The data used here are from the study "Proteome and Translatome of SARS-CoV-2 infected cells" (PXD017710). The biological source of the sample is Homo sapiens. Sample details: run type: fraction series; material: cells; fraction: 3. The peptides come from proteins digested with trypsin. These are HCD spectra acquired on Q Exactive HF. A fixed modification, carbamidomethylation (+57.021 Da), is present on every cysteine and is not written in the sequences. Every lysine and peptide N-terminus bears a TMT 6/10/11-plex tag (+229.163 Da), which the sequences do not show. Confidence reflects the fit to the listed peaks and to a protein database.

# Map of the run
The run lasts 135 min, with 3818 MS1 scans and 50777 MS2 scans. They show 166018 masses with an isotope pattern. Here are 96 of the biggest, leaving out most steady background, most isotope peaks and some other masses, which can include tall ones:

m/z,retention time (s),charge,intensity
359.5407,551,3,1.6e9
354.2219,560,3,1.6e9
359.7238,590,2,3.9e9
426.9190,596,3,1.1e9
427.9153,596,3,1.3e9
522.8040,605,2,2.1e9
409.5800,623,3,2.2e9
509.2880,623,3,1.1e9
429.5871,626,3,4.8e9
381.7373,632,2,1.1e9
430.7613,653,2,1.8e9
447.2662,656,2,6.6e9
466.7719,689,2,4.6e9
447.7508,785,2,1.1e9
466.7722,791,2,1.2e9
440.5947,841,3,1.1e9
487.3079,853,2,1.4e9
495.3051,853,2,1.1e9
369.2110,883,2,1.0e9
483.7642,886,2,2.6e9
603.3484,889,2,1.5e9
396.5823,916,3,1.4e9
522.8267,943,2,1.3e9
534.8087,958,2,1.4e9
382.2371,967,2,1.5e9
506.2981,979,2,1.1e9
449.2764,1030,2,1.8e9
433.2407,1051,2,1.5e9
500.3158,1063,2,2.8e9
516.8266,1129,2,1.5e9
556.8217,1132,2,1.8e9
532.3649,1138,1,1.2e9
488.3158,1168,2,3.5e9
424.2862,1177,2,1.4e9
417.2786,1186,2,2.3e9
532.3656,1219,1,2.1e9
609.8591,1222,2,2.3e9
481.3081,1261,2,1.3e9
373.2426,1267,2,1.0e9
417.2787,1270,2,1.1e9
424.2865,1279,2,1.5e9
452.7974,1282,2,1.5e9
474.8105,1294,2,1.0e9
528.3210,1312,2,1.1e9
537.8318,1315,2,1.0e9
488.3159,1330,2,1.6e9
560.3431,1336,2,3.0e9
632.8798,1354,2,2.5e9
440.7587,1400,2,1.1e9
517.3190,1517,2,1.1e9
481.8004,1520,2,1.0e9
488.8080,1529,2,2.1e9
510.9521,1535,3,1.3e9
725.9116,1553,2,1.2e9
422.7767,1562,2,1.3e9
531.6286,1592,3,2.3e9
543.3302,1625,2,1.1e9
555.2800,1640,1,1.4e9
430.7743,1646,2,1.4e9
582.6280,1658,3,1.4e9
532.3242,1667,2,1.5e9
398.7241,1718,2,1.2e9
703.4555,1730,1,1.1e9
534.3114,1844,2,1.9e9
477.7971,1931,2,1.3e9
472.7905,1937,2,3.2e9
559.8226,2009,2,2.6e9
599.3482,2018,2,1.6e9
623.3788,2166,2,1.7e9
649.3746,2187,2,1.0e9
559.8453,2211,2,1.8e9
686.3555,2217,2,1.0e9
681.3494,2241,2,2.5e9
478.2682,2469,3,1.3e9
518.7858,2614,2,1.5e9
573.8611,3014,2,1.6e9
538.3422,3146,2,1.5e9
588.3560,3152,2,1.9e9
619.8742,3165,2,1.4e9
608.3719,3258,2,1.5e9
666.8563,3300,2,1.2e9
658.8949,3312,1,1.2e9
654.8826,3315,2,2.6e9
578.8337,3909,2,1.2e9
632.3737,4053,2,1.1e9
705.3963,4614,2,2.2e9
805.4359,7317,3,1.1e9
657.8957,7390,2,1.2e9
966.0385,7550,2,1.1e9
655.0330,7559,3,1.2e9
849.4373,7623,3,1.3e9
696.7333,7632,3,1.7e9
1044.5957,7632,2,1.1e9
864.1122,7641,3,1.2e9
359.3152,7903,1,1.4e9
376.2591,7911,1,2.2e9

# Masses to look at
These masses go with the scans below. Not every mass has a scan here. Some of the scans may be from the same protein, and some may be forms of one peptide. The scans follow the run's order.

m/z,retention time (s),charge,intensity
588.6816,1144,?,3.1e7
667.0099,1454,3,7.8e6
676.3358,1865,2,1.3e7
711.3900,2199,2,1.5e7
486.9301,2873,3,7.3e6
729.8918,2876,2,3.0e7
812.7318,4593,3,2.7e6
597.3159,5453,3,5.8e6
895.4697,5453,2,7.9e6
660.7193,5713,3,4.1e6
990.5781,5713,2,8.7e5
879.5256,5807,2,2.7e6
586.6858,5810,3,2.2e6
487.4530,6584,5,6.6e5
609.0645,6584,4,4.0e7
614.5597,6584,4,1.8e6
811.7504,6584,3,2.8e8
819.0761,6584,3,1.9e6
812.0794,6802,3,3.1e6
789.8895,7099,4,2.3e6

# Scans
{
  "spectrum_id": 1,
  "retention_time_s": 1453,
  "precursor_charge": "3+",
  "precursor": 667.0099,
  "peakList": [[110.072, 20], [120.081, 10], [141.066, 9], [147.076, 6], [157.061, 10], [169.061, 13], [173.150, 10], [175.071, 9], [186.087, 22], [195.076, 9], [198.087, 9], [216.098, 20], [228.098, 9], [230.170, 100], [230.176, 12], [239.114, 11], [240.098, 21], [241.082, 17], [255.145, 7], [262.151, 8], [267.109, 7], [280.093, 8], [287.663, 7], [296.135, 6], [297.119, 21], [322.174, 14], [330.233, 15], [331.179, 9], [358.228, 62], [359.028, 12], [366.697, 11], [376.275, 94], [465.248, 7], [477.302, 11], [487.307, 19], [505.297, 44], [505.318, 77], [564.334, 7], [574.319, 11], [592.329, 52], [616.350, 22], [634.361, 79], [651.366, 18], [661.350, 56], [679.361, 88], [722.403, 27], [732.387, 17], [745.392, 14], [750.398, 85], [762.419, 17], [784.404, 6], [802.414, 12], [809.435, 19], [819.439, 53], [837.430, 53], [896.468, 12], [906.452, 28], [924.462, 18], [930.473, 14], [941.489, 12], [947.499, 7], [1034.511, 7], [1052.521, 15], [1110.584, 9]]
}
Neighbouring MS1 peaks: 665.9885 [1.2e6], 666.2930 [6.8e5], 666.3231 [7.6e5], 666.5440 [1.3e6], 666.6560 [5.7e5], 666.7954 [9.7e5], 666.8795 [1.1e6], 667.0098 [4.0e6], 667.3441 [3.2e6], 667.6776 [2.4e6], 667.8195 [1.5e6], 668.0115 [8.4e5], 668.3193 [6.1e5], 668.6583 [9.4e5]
Fragment matches: 376.28 is y1, 505.32 is y2, 634.36 is y3, 762.42 is y4, 819.44 is y5, 947.50 is y6, 358.23 is b1, 505.30 is b2, 592.33 is b3, 679.36 is b4, 750.40 is b5, 837.43 is b6, 924.46 is b7, 1052.52 is b8, 487.31 is y2-18, 616.35 is y3-18, 745.39 is y4-17, 802.41 is y5-17, 930.47 is y6-17, 465.25 is y6-18^2+, 574.32 is b3-18, 661.35 is b4-18, 732.39 is b5-18, 906.45 is b7-18, 1034.51 is b8-18, 330.23 is a1, 477.30 is a2, 564.33 is a3, 651.37 is a4, 722.40 is a5, 809.44 is a6, 896.47 is a7, 147.08 is internal SS-28, 157.06 is internal SS-18, 175.07 is internal SS, 186.09 is internal QG, 198.09 is internal SQ-18, 216.10 is internal SQ, 120.08 is imm(F), 230.17 is tag ion
Rank 1: QFSSASSQQGQEEK
Conf.: very strong, 99%
From: Translation initiation factor eIF2B subunit gamma (EIF2B3, Q9NR50)

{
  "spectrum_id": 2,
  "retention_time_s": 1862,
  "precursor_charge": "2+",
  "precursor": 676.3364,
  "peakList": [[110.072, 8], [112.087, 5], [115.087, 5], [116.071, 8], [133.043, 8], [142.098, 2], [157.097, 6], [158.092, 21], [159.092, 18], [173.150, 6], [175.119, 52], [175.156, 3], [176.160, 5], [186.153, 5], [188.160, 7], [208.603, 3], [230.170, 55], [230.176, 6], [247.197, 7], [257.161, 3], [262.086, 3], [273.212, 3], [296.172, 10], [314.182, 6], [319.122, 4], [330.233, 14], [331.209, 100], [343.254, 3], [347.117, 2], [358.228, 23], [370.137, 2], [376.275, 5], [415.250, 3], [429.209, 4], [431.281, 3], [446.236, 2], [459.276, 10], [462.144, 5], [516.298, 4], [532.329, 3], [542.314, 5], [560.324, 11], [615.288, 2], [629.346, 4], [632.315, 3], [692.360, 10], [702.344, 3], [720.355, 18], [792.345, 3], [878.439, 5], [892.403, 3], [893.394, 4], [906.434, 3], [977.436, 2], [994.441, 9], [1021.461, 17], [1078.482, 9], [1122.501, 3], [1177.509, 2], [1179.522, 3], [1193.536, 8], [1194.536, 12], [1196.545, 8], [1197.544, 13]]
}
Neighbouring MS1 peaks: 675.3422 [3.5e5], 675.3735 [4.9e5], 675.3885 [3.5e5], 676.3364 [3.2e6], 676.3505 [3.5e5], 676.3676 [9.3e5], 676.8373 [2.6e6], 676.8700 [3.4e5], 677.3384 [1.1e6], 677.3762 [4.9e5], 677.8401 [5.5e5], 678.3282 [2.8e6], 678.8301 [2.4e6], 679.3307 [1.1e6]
Fragment matches: 175.12 is y1, 331.21 is y3, 446.24 is y4, 632.32 is y5, 792.35 is y6, 893.39 is y7, 994.44 is y8, 358.23 is b1, 459.28 is b2, 560.32 is b3, 720.36 is b4, 906.43 is b5, 1021.46 is b6, 1078.48 is b7, 158.09 is y1-17, 257.16 is y2-17, 314.18 is y3-17, 429.21 is y4-17, 615.29 is y5-17, 542.31 is b3-18, 702.34 is b4-18, 330.23 is a1, 431.28 is a2, 532.33 is a3, 692.36 is a4, 878.44 is a5, 157.10 is internal GV, 262.09 is internal TC, 319.12 is internal CW-28, 347.12 is internal CW, 462.14 is internal CWD, 112.09 is imm(R-17), 133.04 is imm(C(cam)), 159.09 is imm(W), 230.17 is tag ion
Rank 1: QTTCWDGVR
Conf.: very strong, 99%
From: Thymocyte nuclear protein 1 (THYN1, Q9P016)

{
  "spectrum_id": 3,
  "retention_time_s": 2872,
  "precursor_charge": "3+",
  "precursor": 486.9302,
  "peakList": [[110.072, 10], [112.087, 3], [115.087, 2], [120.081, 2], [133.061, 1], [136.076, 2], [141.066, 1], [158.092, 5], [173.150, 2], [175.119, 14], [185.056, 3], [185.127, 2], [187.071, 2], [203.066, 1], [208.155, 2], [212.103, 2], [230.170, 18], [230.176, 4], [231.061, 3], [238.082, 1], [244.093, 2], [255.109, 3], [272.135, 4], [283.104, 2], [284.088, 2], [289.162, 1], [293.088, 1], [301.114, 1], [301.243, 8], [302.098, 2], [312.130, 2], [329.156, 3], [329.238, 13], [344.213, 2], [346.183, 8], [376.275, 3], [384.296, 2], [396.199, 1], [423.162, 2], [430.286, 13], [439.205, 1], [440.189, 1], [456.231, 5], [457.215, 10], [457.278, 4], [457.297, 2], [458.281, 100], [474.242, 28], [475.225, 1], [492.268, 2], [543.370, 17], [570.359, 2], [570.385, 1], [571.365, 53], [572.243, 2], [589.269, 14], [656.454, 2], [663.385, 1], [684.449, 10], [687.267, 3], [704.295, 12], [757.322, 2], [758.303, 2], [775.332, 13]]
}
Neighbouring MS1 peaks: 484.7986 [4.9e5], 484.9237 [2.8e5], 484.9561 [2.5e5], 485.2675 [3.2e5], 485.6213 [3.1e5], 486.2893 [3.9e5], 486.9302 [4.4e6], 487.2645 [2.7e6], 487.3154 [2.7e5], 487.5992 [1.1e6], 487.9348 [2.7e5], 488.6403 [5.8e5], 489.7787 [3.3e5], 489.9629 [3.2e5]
Fragment matches: 175.12 is y1, 289.16 is y2, 346.18 is y3, 474.24 is y4, 589.27 is y5, 704.30 is y6, 775.33 is y7, 329.24 is b1, 458.28 is b2, 571.37 is b3, 684.45 is b4, 158.09 is y1-17, 272.14 is y2-17, 329.16 is y3-17, 456.23 is y4-18, 457.22 is y4-17, 572.24 is y5-17, 687.27 is y6-17, 757.32 is y7-18, 758.30 is y7-17, 301.24 is a1, 430.29 is a2, 543.37 is a3, 656.45 is a4, 185.13 is internal IA, 187.07 is internal AN[Deamidated], 203.07 is internal N[Deamidated]D-28, 231.06 is internal N[Deamidated]D, 244.09 is internal DQ, 301.11 is internal DQG, 302.10 is internal AN[Deamidated]D, 112.09 is imm(R-17), 230.17 is tag ion
Rank 1: VEIIAN[Deamidated]DQGNR
Conf.: strong, 90%
From: Endoplasmic reticulum chaperone BiP (HSPA5, P11021) (or a close relative)

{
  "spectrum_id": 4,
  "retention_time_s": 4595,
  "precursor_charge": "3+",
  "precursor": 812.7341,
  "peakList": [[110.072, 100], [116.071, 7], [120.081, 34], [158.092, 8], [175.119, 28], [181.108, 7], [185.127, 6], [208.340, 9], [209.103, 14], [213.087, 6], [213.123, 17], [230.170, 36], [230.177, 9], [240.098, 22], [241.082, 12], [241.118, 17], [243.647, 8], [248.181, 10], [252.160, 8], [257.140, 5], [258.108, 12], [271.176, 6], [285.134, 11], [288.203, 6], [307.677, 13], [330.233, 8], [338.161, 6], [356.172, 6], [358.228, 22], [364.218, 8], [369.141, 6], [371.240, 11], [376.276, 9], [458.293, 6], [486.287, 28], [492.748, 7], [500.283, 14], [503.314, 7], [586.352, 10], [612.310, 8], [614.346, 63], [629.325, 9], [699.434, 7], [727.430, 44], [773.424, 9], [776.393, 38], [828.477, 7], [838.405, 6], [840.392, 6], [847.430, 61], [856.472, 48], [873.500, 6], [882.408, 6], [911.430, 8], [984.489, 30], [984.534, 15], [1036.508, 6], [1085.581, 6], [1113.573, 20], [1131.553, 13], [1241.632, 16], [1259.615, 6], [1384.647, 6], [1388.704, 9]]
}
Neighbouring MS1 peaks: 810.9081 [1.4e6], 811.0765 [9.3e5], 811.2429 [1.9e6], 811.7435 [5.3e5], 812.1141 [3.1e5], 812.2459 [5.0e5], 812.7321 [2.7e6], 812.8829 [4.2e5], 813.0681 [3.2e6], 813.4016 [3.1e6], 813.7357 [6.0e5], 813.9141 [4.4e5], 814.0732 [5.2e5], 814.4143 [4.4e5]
Fragment matches: 175.12 is y1, 288.20 is y2, 840.39 is y6, 911.43 is y7, 358.23 is b1, 486.29 is b2, 614.35 is b3, 727.43 is b4, 856.47 is b5, 984.53 is b6, 1113.57 is b7, 1241.63 is b8, 1388.70 is b9, 158.09 is y1-17, 271.18 is y2-17, 371.24 is y3-64, 500.28 is y4-64, 629.33 is y5-64, 338.16 is y5-18^2+, 776.39 is y6-64, 847.43 is y7-64, 984.49 is y8-64, 1131.55 is y9-64, 1259.62 is y10-64, 330.23 is a1, 458.29 is a2, 586.35 is a3, 699.43 is a4, 828.48 is a5, 1085.58 is a7, 181.11 is internal HA-28, 209.10 is internal HA, 240.10 is internal EQ-18, 257.14 is internal FH-28, 258.11 is internal EQ, 285.13 is internal FH, 356.17 is internal FHA, 110.07 is imm(H), 120.08 is imm(F), 230.17 is tag ion
Rank 1: QQQLEQEQFHAFEEM[Oxidation]IR
Conf.: very strong, 99%
From: STAM-binding protein (STAMBP, O95630)

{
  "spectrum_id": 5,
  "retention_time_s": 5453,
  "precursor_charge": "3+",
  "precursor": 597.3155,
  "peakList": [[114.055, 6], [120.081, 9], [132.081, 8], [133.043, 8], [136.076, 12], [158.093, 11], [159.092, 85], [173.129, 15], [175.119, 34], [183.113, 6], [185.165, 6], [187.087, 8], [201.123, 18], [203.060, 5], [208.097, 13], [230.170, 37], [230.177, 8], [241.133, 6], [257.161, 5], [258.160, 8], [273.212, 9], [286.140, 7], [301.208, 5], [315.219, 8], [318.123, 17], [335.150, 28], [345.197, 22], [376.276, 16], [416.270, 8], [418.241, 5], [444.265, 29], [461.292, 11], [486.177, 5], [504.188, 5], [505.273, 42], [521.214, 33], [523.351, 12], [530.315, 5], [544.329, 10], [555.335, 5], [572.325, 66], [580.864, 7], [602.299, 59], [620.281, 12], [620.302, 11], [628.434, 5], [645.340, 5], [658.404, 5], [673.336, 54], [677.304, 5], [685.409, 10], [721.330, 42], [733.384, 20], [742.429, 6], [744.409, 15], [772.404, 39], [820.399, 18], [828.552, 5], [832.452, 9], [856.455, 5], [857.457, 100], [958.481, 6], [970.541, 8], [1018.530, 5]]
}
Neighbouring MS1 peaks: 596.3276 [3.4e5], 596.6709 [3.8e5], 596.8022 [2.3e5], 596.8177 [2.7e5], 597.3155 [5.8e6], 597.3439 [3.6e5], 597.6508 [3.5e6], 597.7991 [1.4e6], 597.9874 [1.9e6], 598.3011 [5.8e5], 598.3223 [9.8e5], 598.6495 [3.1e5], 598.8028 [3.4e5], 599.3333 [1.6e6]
Fragment matches: 175.12 is y1, 418.24 is y4, 505.27 is y5, 620.30 is y6, 733.38 is y7, 832.45 is y8, 1018.53 is y9, 301.21 is b1, 602.30 is b4, 673.34 is b5, 772.40 is b6, 958.48 is b7, 158.09 is y1-17, 257.16 is y2-17, 273.21 is a1, 645.34 is a5, 744.41 is a6, 286.14 is internal DAV, 159.09 is imm(W), 230.17 is tag ion
Rank 1: AGEDAVWVLDSGSVR
Conf.: very strong, 99%
From: Sulfhydryl oxidase 2 (QSOX2, Q6ZRP7)
Further peaks fit a co-eluting peptide: DVQIGDIVTVGECR, charge 3, m/z 597.32; its peaks: 335.15 is y2, 444.27 is b2, 521.21 is y4, 572.33 is b3, 620.28 is y5, 685.41 is b4, 721.33 is y6, 742.43 is b5, 820.40 is y7, 857.46 is b6, 970.54 is b7

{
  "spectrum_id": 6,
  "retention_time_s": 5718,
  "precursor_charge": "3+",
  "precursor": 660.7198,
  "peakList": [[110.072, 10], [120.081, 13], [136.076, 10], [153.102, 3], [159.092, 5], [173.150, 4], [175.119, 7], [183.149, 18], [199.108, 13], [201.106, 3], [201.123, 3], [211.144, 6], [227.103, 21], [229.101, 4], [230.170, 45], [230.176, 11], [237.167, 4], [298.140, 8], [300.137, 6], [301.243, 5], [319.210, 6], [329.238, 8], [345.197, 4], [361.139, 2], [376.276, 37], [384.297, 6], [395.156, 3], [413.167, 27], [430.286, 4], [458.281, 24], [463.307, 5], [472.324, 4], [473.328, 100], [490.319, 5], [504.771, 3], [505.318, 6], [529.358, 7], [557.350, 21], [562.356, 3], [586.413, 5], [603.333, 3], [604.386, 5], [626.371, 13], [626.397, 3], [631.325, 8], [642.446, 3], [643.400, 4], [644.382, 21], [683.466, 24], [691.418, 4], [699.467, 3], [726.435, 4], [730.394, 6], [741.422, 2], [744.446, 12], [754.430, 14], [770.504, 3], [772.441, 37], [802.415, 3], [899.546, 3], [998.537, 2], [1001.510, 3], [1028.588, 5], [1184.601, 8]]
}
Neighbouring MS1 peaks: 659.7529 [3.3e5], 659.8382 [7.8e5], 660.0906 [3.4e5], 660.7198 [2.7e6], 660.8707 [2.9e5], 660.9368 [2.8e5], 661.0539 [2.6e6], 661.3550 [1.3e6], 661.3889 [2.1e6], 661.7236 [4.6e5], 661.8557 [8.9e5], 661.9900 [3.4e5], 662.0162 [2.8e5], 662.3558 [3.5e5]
Fragment matches: 376.28 is y1, 473.33 is y2, 237.17 is y2^2+, 586.41 is y3, 683.47 is y4, 329.24 is b1, 458.28 is b2, 557.35 is b3, 644.38 is b4, 772.44 is b5, 998.54 is b7, 1184.60 is b9, 626.37 is b4-18, 754.43 is b5-18, 301.24 is a1, 430.29 is a2, 529.36 is a3, 744.45 is a5, 183.15 is internal LP-28, 199.11 is internal PE-28, 211.14 is internal LP, 227.10 is internal PE, 298.14 is internal PEA, 413.17 is internal PEAD, 230.17 is tag ion
Rank 1: VEVSQPEADLPLPK
Conf.: very strong, 99%
From: Protein AHNAK2 (AHNAK2, Q8IVF2)

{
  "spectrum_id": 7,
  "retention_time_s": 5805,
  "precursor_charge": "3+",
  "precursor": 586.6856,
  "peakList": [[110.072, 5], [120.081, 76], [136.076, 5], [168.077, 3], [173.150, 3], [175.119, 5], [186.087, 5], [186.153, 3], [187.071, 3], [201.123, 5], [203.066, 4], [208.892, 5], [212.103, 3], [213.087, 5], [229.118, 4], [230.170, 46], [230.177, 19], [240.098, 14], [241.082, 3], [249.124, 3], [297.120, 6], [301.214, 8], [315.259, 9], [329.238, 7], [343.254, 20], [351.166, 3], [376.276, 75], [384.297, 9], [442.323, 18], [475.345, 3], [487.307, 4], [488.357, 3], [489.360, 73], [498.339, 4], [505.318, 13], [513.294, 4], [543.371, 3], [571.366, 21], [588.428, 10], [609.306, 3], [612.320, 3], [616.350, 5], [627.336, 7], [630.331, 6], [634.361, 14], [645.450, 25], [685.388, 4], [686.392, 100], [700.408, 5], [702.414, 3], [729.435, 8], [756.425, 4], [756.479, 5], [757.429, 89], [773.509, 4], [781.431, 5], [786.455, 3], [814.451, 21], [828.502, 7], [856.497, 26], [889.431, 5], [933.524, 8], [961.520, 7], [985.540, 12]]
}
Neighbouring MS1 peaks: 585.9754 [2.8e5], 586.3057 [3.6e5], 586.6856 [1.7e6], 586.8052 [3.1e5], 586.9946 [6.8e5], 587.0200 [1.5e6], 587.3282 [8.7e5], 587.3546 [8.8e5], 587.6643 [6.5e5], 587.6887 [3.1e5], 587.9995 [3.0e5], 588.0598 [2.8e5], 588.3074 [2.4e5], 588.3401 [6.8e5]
Fragment matches: 376.28 is y1, 489.36 is y2, 588.43 is y3, 645.45 is y4, 773.51 is y5, 343.25 is b1, 442.32 is b2, 571.37 is b3, 686.39 is b4, 757.43 is b5, 856.50 is b6, 985.54 is b7, 756.48 is y5-17, 315.26 is a1, 543.37 is a3, 729.44 is a5, 828.50 is a6, 186.09 is internal QG, 187.07 is internal DA, 201.12 is internal VE-28, 229.12 is internal VE, 230.17 is tag ion
Rank 1: IVEDAVEQGVLK
Conf.: very strong, 99%
From: D-glutamate cyclase, mitochondrial (DGLUCY, Q7Z3D6)

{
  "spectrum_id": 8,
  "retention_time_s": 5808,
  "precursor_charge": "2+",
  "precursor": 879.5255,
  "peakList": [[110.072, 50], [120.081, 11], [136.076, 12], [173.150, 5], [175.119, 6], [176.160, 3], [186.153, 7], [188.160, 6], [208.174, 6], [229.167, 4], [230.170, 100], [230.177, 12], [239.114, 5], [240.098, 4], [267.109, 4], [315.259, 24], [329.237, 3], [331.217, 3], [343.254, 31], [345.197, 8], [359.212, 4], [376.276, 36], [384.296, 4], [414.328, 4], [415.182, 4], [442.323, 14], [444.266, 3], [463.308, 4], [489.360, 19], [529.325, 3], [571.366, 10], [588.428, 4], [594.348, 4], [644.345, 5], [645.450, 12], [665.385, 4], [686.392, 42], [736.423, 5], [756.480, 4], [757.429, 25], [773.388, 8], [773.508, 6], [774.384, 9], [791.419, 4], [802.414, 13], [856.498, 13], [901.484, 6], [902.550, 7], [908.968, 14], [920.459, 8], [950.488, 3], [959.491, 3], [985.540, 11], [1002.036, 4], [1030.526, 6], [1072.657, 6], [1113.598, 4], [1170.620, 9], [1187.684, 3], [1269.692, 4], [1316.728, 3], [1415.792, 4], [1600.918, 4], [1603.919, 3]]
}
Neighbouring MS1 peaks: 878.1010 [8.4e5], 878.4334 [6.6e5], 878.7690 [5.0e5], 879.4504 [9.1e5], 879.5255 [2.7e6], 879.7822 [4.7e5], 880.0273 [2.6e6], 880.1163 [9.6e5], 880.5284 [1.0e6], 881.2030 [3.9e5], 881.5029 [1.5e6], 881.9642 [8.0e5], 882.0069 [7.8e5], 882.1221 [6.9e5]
The same neutral mass as scan 7, at another charge and at about the same time. The peaks in common include scan 7's b5, b6, b7, y1, y2, y3, y4 and y5.
Fragment matches: 376.28 is y1, 489.36 is y2, 588.43 is y3, 645.45 is y4, 773.51 is y5, 902.55 is y6, 1072.66 is y8, 1187.68 is y9, 594.35 is y9^2+, 1316.73 is y10, 1415.79 is y11, 343.25 is b1, 442.32 is b2, 571.37 is b3, 686.39 is b4, 757.43 is b5, 856.50 is b6, 985.54 is b7, 1113.60 is b8, 1170.62 is b9, 1269.69 is b10, 756.48 is y5-17, 315.26 is a1, 414.33 is a2, 415.18 is internal VEDA, 230.17 is tag ion
Rank 1: IVEDAVEQGVLK
Conf.: very strong, 99%
From: D-glutamate cyclase, mitochondrial (DGLUCY, Q7Z3D6)

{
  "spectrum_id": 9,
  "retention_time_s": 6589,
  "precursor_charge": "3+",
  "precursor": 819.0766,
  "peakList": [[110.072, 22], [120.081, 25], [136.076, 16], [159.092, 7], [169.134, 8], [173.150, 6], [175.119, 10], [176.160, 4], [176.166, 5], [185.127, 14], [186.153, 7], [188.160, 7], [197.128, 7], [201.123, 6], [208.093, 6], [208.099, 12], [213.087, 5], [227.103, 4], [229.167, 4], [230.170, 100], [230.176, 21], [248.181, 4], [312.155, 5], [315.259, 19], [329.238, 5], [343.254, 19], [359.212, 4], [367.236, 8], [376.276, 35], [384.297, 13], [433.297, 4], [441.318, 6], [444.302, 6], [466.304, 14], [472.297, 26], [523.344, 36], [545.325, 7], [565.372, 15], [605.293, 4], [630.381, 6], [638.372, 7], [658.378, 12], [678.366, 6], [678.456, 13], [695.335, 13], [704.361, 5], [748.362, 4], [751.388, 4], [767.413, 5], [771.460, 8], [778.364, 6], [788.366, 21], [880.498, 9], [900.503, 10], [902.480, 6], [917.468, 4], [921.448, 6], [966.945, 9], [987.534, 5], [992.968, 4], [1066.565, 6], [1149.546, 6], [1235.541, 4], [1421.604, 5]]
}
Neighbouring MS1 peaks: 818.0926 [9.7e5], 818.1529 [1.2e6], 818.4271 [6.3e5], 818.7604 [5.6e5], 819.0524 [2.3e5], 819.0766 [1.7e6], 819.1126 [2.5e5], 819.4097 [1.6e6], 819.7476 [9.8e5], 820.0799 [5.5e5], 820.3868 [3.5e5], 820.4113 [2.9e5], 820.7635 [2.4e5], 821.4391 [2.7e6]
Fragment matches: 376.28 is y1, 523.34 is y2, 638.37 is y3, 767.41 is y4, 880.50 is y5, 1066.57 is y7, 778.36 is y11^2+, 343.25 is b1, 472.30 is b2, 658.38 is b3, 771.46 is b4, 900.50 is b5, 987.53 is b6, 695.34 is b9^2+, 788.37 is b11^2+, 966.95 is b14^2+, 315.26 is a1, 444.30 is a2, 630.38 is a3, 110.07 is imm(H), 120.08 is imm(F), 159.09 is imm(W), 230.17 is tag ion
Rank 1: IEWLESHQDADIEDFK with a sodium ion in place of a proton (+21.982 Da); the site is not settled
Conf.: strong, 90%
From: Endoplasmic reticulum chaperone BiP (HSPA5, P11021)

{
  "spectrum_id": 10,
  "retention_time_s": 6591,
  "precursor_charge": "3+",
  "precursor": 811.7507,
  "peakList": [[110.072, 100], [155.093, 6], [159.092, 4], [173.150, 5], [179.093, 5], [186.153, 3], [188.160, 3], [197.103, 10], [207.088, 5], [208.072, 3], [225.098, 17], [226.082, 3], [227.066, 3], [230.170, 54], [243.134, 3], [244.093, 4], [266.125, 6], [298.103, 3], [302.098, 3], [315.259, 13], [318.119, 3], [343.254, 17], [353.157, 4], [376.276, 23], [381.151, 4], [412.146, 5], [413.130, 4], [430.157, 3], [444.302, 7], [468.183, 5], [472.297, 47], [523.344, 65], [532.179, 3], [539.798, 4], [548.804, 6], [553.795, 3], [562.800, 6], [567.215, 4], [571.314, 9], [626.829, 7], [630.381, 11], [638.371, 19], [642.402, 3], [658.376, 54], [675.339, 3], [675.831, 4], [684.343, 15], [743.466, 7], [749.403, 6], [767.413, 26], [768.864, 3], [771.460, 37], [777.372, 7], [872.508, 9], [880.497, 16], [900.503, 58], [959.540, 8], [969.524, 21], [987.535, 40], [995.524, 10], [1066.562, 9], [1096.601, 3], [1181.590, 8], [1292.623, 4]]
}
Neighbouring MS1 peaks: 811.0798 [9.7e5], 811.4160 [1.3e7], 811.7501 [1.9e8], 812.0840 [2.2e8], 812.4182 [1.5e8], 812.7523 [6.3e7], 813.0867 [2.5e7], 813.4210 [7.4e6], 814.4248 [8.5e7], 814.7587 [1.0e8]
Against scan 9, this peptide measures about 21.98 Da lighter. The peaks in common include scan 9's b5, b6, y1, y2, y3, y4, y5 and y7. Moved by the same mass, divided by the ion's charge: scan 9's b9^2+ to 684.34, b11^2+ to 777.37.
Fragment matches: 376.28 is y1, 523.34 is y2, 638.37 is y3, 767.41 is y4, 880.50 is y5, 995.52 is y6, 1066.56 is y7, 1181.59 is y8, 343.25 is b1, 472.30 is b2, 658.38 is b3, 771.46 is b4, 900.50 is b5, 987.54 is b6, 562.80 is b7^2+, 626.83 is b8^2+, 684.34 is b9^2+, 777.37 is b11^2+, 749.40 is y4-18, 1292.62 is y9-17, 969.52 is b6-18, 553.80 is b7-18^2+, 675.34 is b9-18^2+, 675.83 is b9-17^2+, 768.86 is b11-17^2+, 315.26 is a1, 444.30 is a2, 630.38 is a3, 743.47 is a4, 872.51 is a5, 959.54 is a6, 197.10 is internal SH-28, 207.09 is internal SH-18, 225.10 is internal SH, 243.13 is internal LE, 244.09 is internal QD, 266.13 is internal HQ, 302.10 is internal DAD, 353.16 is internal SHQ, 381.15 is internal HQD, 430.16 is internal QDAD, 468.18 is internal SHQD, 110.07 is imm(H), 159.09 is imm(W), 230.17 is tag ion
Rank 1: IEWLESHQDADIEDFK
Conf.: very strong, 99%
From: Endoplasmic reticulum chaperone BiP (HSPA5, P11021)

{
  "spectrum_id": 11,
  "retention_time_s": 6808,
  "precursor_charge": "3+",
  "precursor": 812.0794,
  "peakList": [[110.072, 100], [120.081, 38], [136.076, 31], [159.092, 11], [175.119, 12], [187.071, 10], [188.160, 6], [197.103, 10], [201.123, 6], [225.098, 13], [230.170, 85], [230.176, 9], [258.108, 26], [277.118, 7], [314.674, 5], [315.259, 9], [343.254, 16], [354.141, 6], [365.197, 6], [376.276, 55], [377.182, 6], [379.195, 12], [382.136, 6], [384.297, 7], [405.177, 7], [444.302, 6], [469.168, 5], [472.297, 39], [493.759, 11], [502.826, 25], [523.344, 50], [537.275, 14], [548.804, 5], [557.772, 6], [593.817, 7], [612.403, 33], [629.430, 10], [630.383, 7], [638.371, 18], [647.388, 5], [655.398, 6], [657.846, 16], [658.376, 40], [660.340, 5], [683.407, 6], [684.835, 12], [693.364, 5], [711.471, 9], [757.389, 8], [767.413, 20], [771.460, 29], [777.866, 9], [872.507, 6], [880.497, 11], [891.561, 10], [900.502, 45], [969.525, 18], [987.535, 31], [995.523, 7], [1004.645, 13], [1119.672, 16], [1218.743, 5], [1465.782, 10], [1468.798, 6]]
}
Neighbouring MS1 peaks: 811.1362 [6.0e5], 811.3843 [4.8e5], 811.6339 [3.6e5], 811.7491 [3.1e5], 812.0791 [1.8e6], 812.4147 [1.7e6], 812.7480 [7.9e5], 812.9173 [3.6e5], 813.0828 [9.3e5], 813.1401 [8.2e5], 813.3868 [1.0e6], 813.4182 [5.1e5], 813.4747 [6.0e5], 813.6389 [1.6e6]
Compared with scan 10, this peptide measures about 0.99 Da heavier. Shared peaks include scan 10's b5, b6, y1, y2, y3, y4, y5 and y6. Moved by the same mass, divided by the ion's charge: scan 10's b9^2+ to 684.84, b11^2+ to 777.87.
Fragment matches: 376.28 is y1, 523.34 is y2, 638.37 is y3, 767.41 is y4, 880.50 is y5, 995.52 is y6, 343.25 is b1, 472.30 is b2, 658.38 is b3, 771.46 is b4, 900.50 is b5, 987.54 is b6, 684.84 is b9^2+, 777.87 is b11^2+, 969.53 is b6-18, 315.26 is a1, 444.30 is a2, 630.38 is a3, 872.51 is a5, 187.07 is internal DA, 197.10 is internal SH-28, 225.10 is internal SH, 354.14 is internal ESH, 382.14 is internal HQ[Deamidated]D, 469.17 is internal SHQ[Deamidated]D, 110.07 is imm(H), 120.08 is imm(F), 159.09 is imm(W), 230.17 is tag ion
Rank 1: IEWLESHQ[Deamidated]DADIEDFK
Conf.: strong, 95%
From: Endoplasmic reticulum chaperone BiP (HSPA5, P11021)

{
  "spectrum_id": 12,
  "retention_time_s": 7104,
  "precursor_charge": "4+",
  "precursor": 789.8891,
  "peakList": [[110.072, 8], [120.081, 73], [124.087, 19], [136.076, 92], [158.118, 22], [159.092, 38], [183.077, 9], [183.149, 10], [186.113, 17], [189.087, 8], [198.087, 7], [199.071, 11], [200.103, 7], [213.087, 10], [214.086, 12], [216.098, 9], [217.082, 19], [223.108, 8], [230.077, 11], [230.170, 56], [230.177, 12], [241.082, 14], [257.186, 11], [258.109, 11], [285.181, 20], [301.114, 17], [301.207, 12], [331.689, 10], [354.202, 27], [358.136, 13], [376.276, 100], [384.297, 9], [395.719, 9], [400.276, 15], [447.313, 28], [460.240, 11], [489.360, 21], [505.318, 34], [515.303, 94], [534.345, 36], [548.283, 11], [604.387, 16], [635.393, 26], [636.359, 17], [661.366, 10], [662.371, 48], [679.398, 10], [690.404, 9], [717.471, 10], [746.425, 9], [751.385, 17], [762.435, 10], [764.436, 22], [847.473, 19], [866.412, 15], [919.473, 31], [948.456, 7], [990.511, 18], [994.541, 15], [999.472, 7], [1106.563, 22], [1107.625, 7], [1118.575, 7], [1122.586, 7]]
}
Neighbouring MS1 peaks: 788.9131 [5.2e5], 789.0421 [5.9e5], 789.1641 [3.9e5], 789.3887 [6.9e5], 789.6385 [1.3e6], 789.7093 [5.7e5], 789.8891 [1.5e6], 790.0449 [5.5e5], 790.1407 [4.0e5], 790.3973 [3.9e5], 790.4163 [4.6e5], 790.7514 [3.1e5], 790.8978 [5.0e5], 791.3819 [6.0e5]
Fragment matches: 376.28 is y1, 447.31 is y2, 534.35 is y3, 635.39 is y4, 764.44 is y5, 301.21 is b1, 400.28 is b2, 515.30 is b3, 662.37 is b4, 919.47 is b6, 990.51 is b7, 1118.58 is b8, 746.43 is y5-18, 847.47 is y6-64, 994.54 is y7-64, 1107.63 is y8-64, 189.09 is internal TS, 198.09 is internal QS-18, 200.10 is internal AQ, 216.10 is internal QS, 230.08 is internal DN, 258.11 is internal QE, 120.08 is imm(F), 136.08 is imm(Y), 230.17 is tag ion
Rank 1: AVDFQEAQSYADDNSLLFM[Oxidation]ETSAK isolated at M+2
Conf.: strong, 95%
From: Ras-related protein Rab-5A (RAB5A, P20339)

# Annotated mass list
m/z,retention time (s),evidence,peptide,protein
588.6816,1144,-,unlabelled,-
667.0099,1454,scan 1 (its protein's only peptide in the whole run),QFSSASSQQGQEEK,EIF2B3 (rests on one peptide)
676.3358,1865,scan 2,QTTCWDGVR,THYN1
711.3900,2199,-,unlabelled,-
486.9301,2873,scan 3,VEIIAN[Deamidated]DQGNR,HSPA5 (or a close relative)
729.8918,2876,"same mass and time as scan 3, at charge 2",VEIIAN[Deamidated]DQGNR,HSPA5 (or a close relative)
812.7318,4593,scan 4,QQQLEQEQFHAFEEM[Oxidation]IR,STAMBP
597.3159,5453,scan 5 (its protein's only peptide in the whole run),AGEDAVWVLDSGSVR,QSOX2 (rests on one peptide)
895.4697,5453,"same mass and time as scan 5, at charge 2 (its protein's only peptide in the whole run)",AGEDAVWVLDSGSVR,QSOX2 (rests on one peptide)
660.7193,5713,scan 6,VEVSQPEADLPLPK,AHNAK2
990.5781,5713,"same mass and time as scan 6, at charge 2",VEVSQPEADLPLPK,AHNAK2
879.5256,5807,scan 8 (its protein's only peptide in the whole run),IVEDAVEQGVLK,DGLUCY (rests on one peptide)
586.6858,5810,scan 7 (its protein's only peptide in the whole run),IVEDAVEQGVLK,DGLUCY (rests on one peptide)
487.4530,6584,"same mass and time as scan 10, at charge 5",IEWLESHQDADIEDFK,HSPA5
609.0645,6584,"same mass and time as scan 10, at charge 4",IEWLESHQDADIEDFK,HSPA5
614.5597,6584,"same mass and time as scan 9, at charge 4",IEWLESHQDADIEDFK + a sodium ion in place of a proton (+21.982 Da) (site open),HSPA5
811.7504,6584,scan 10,IEWLESHQDADIEDFK,HSPA5
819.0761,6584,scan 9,"IEWLESHQDADIEDFK, carrying a sodium ion in place of a proton (+21.982 Da) at an undetermined site",HSPA5
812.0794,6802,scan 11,IEWLESHQ[Deamidated]DADIEDFK,HSPA5
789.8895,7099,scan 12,AVDFQEAQSYADDNSLLFM[Oxidation]ETSAK isolated at M+2,RAB5A

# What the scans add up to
- Scans 3, 9, 10 and 11: 2 peptides of Endoplasmic reticulum chaperone BiP (HSPA5, P11021). These scans cover residues 50-60 and 602-617 of its 654 residues. 1 of the peptides could also come from a close relative.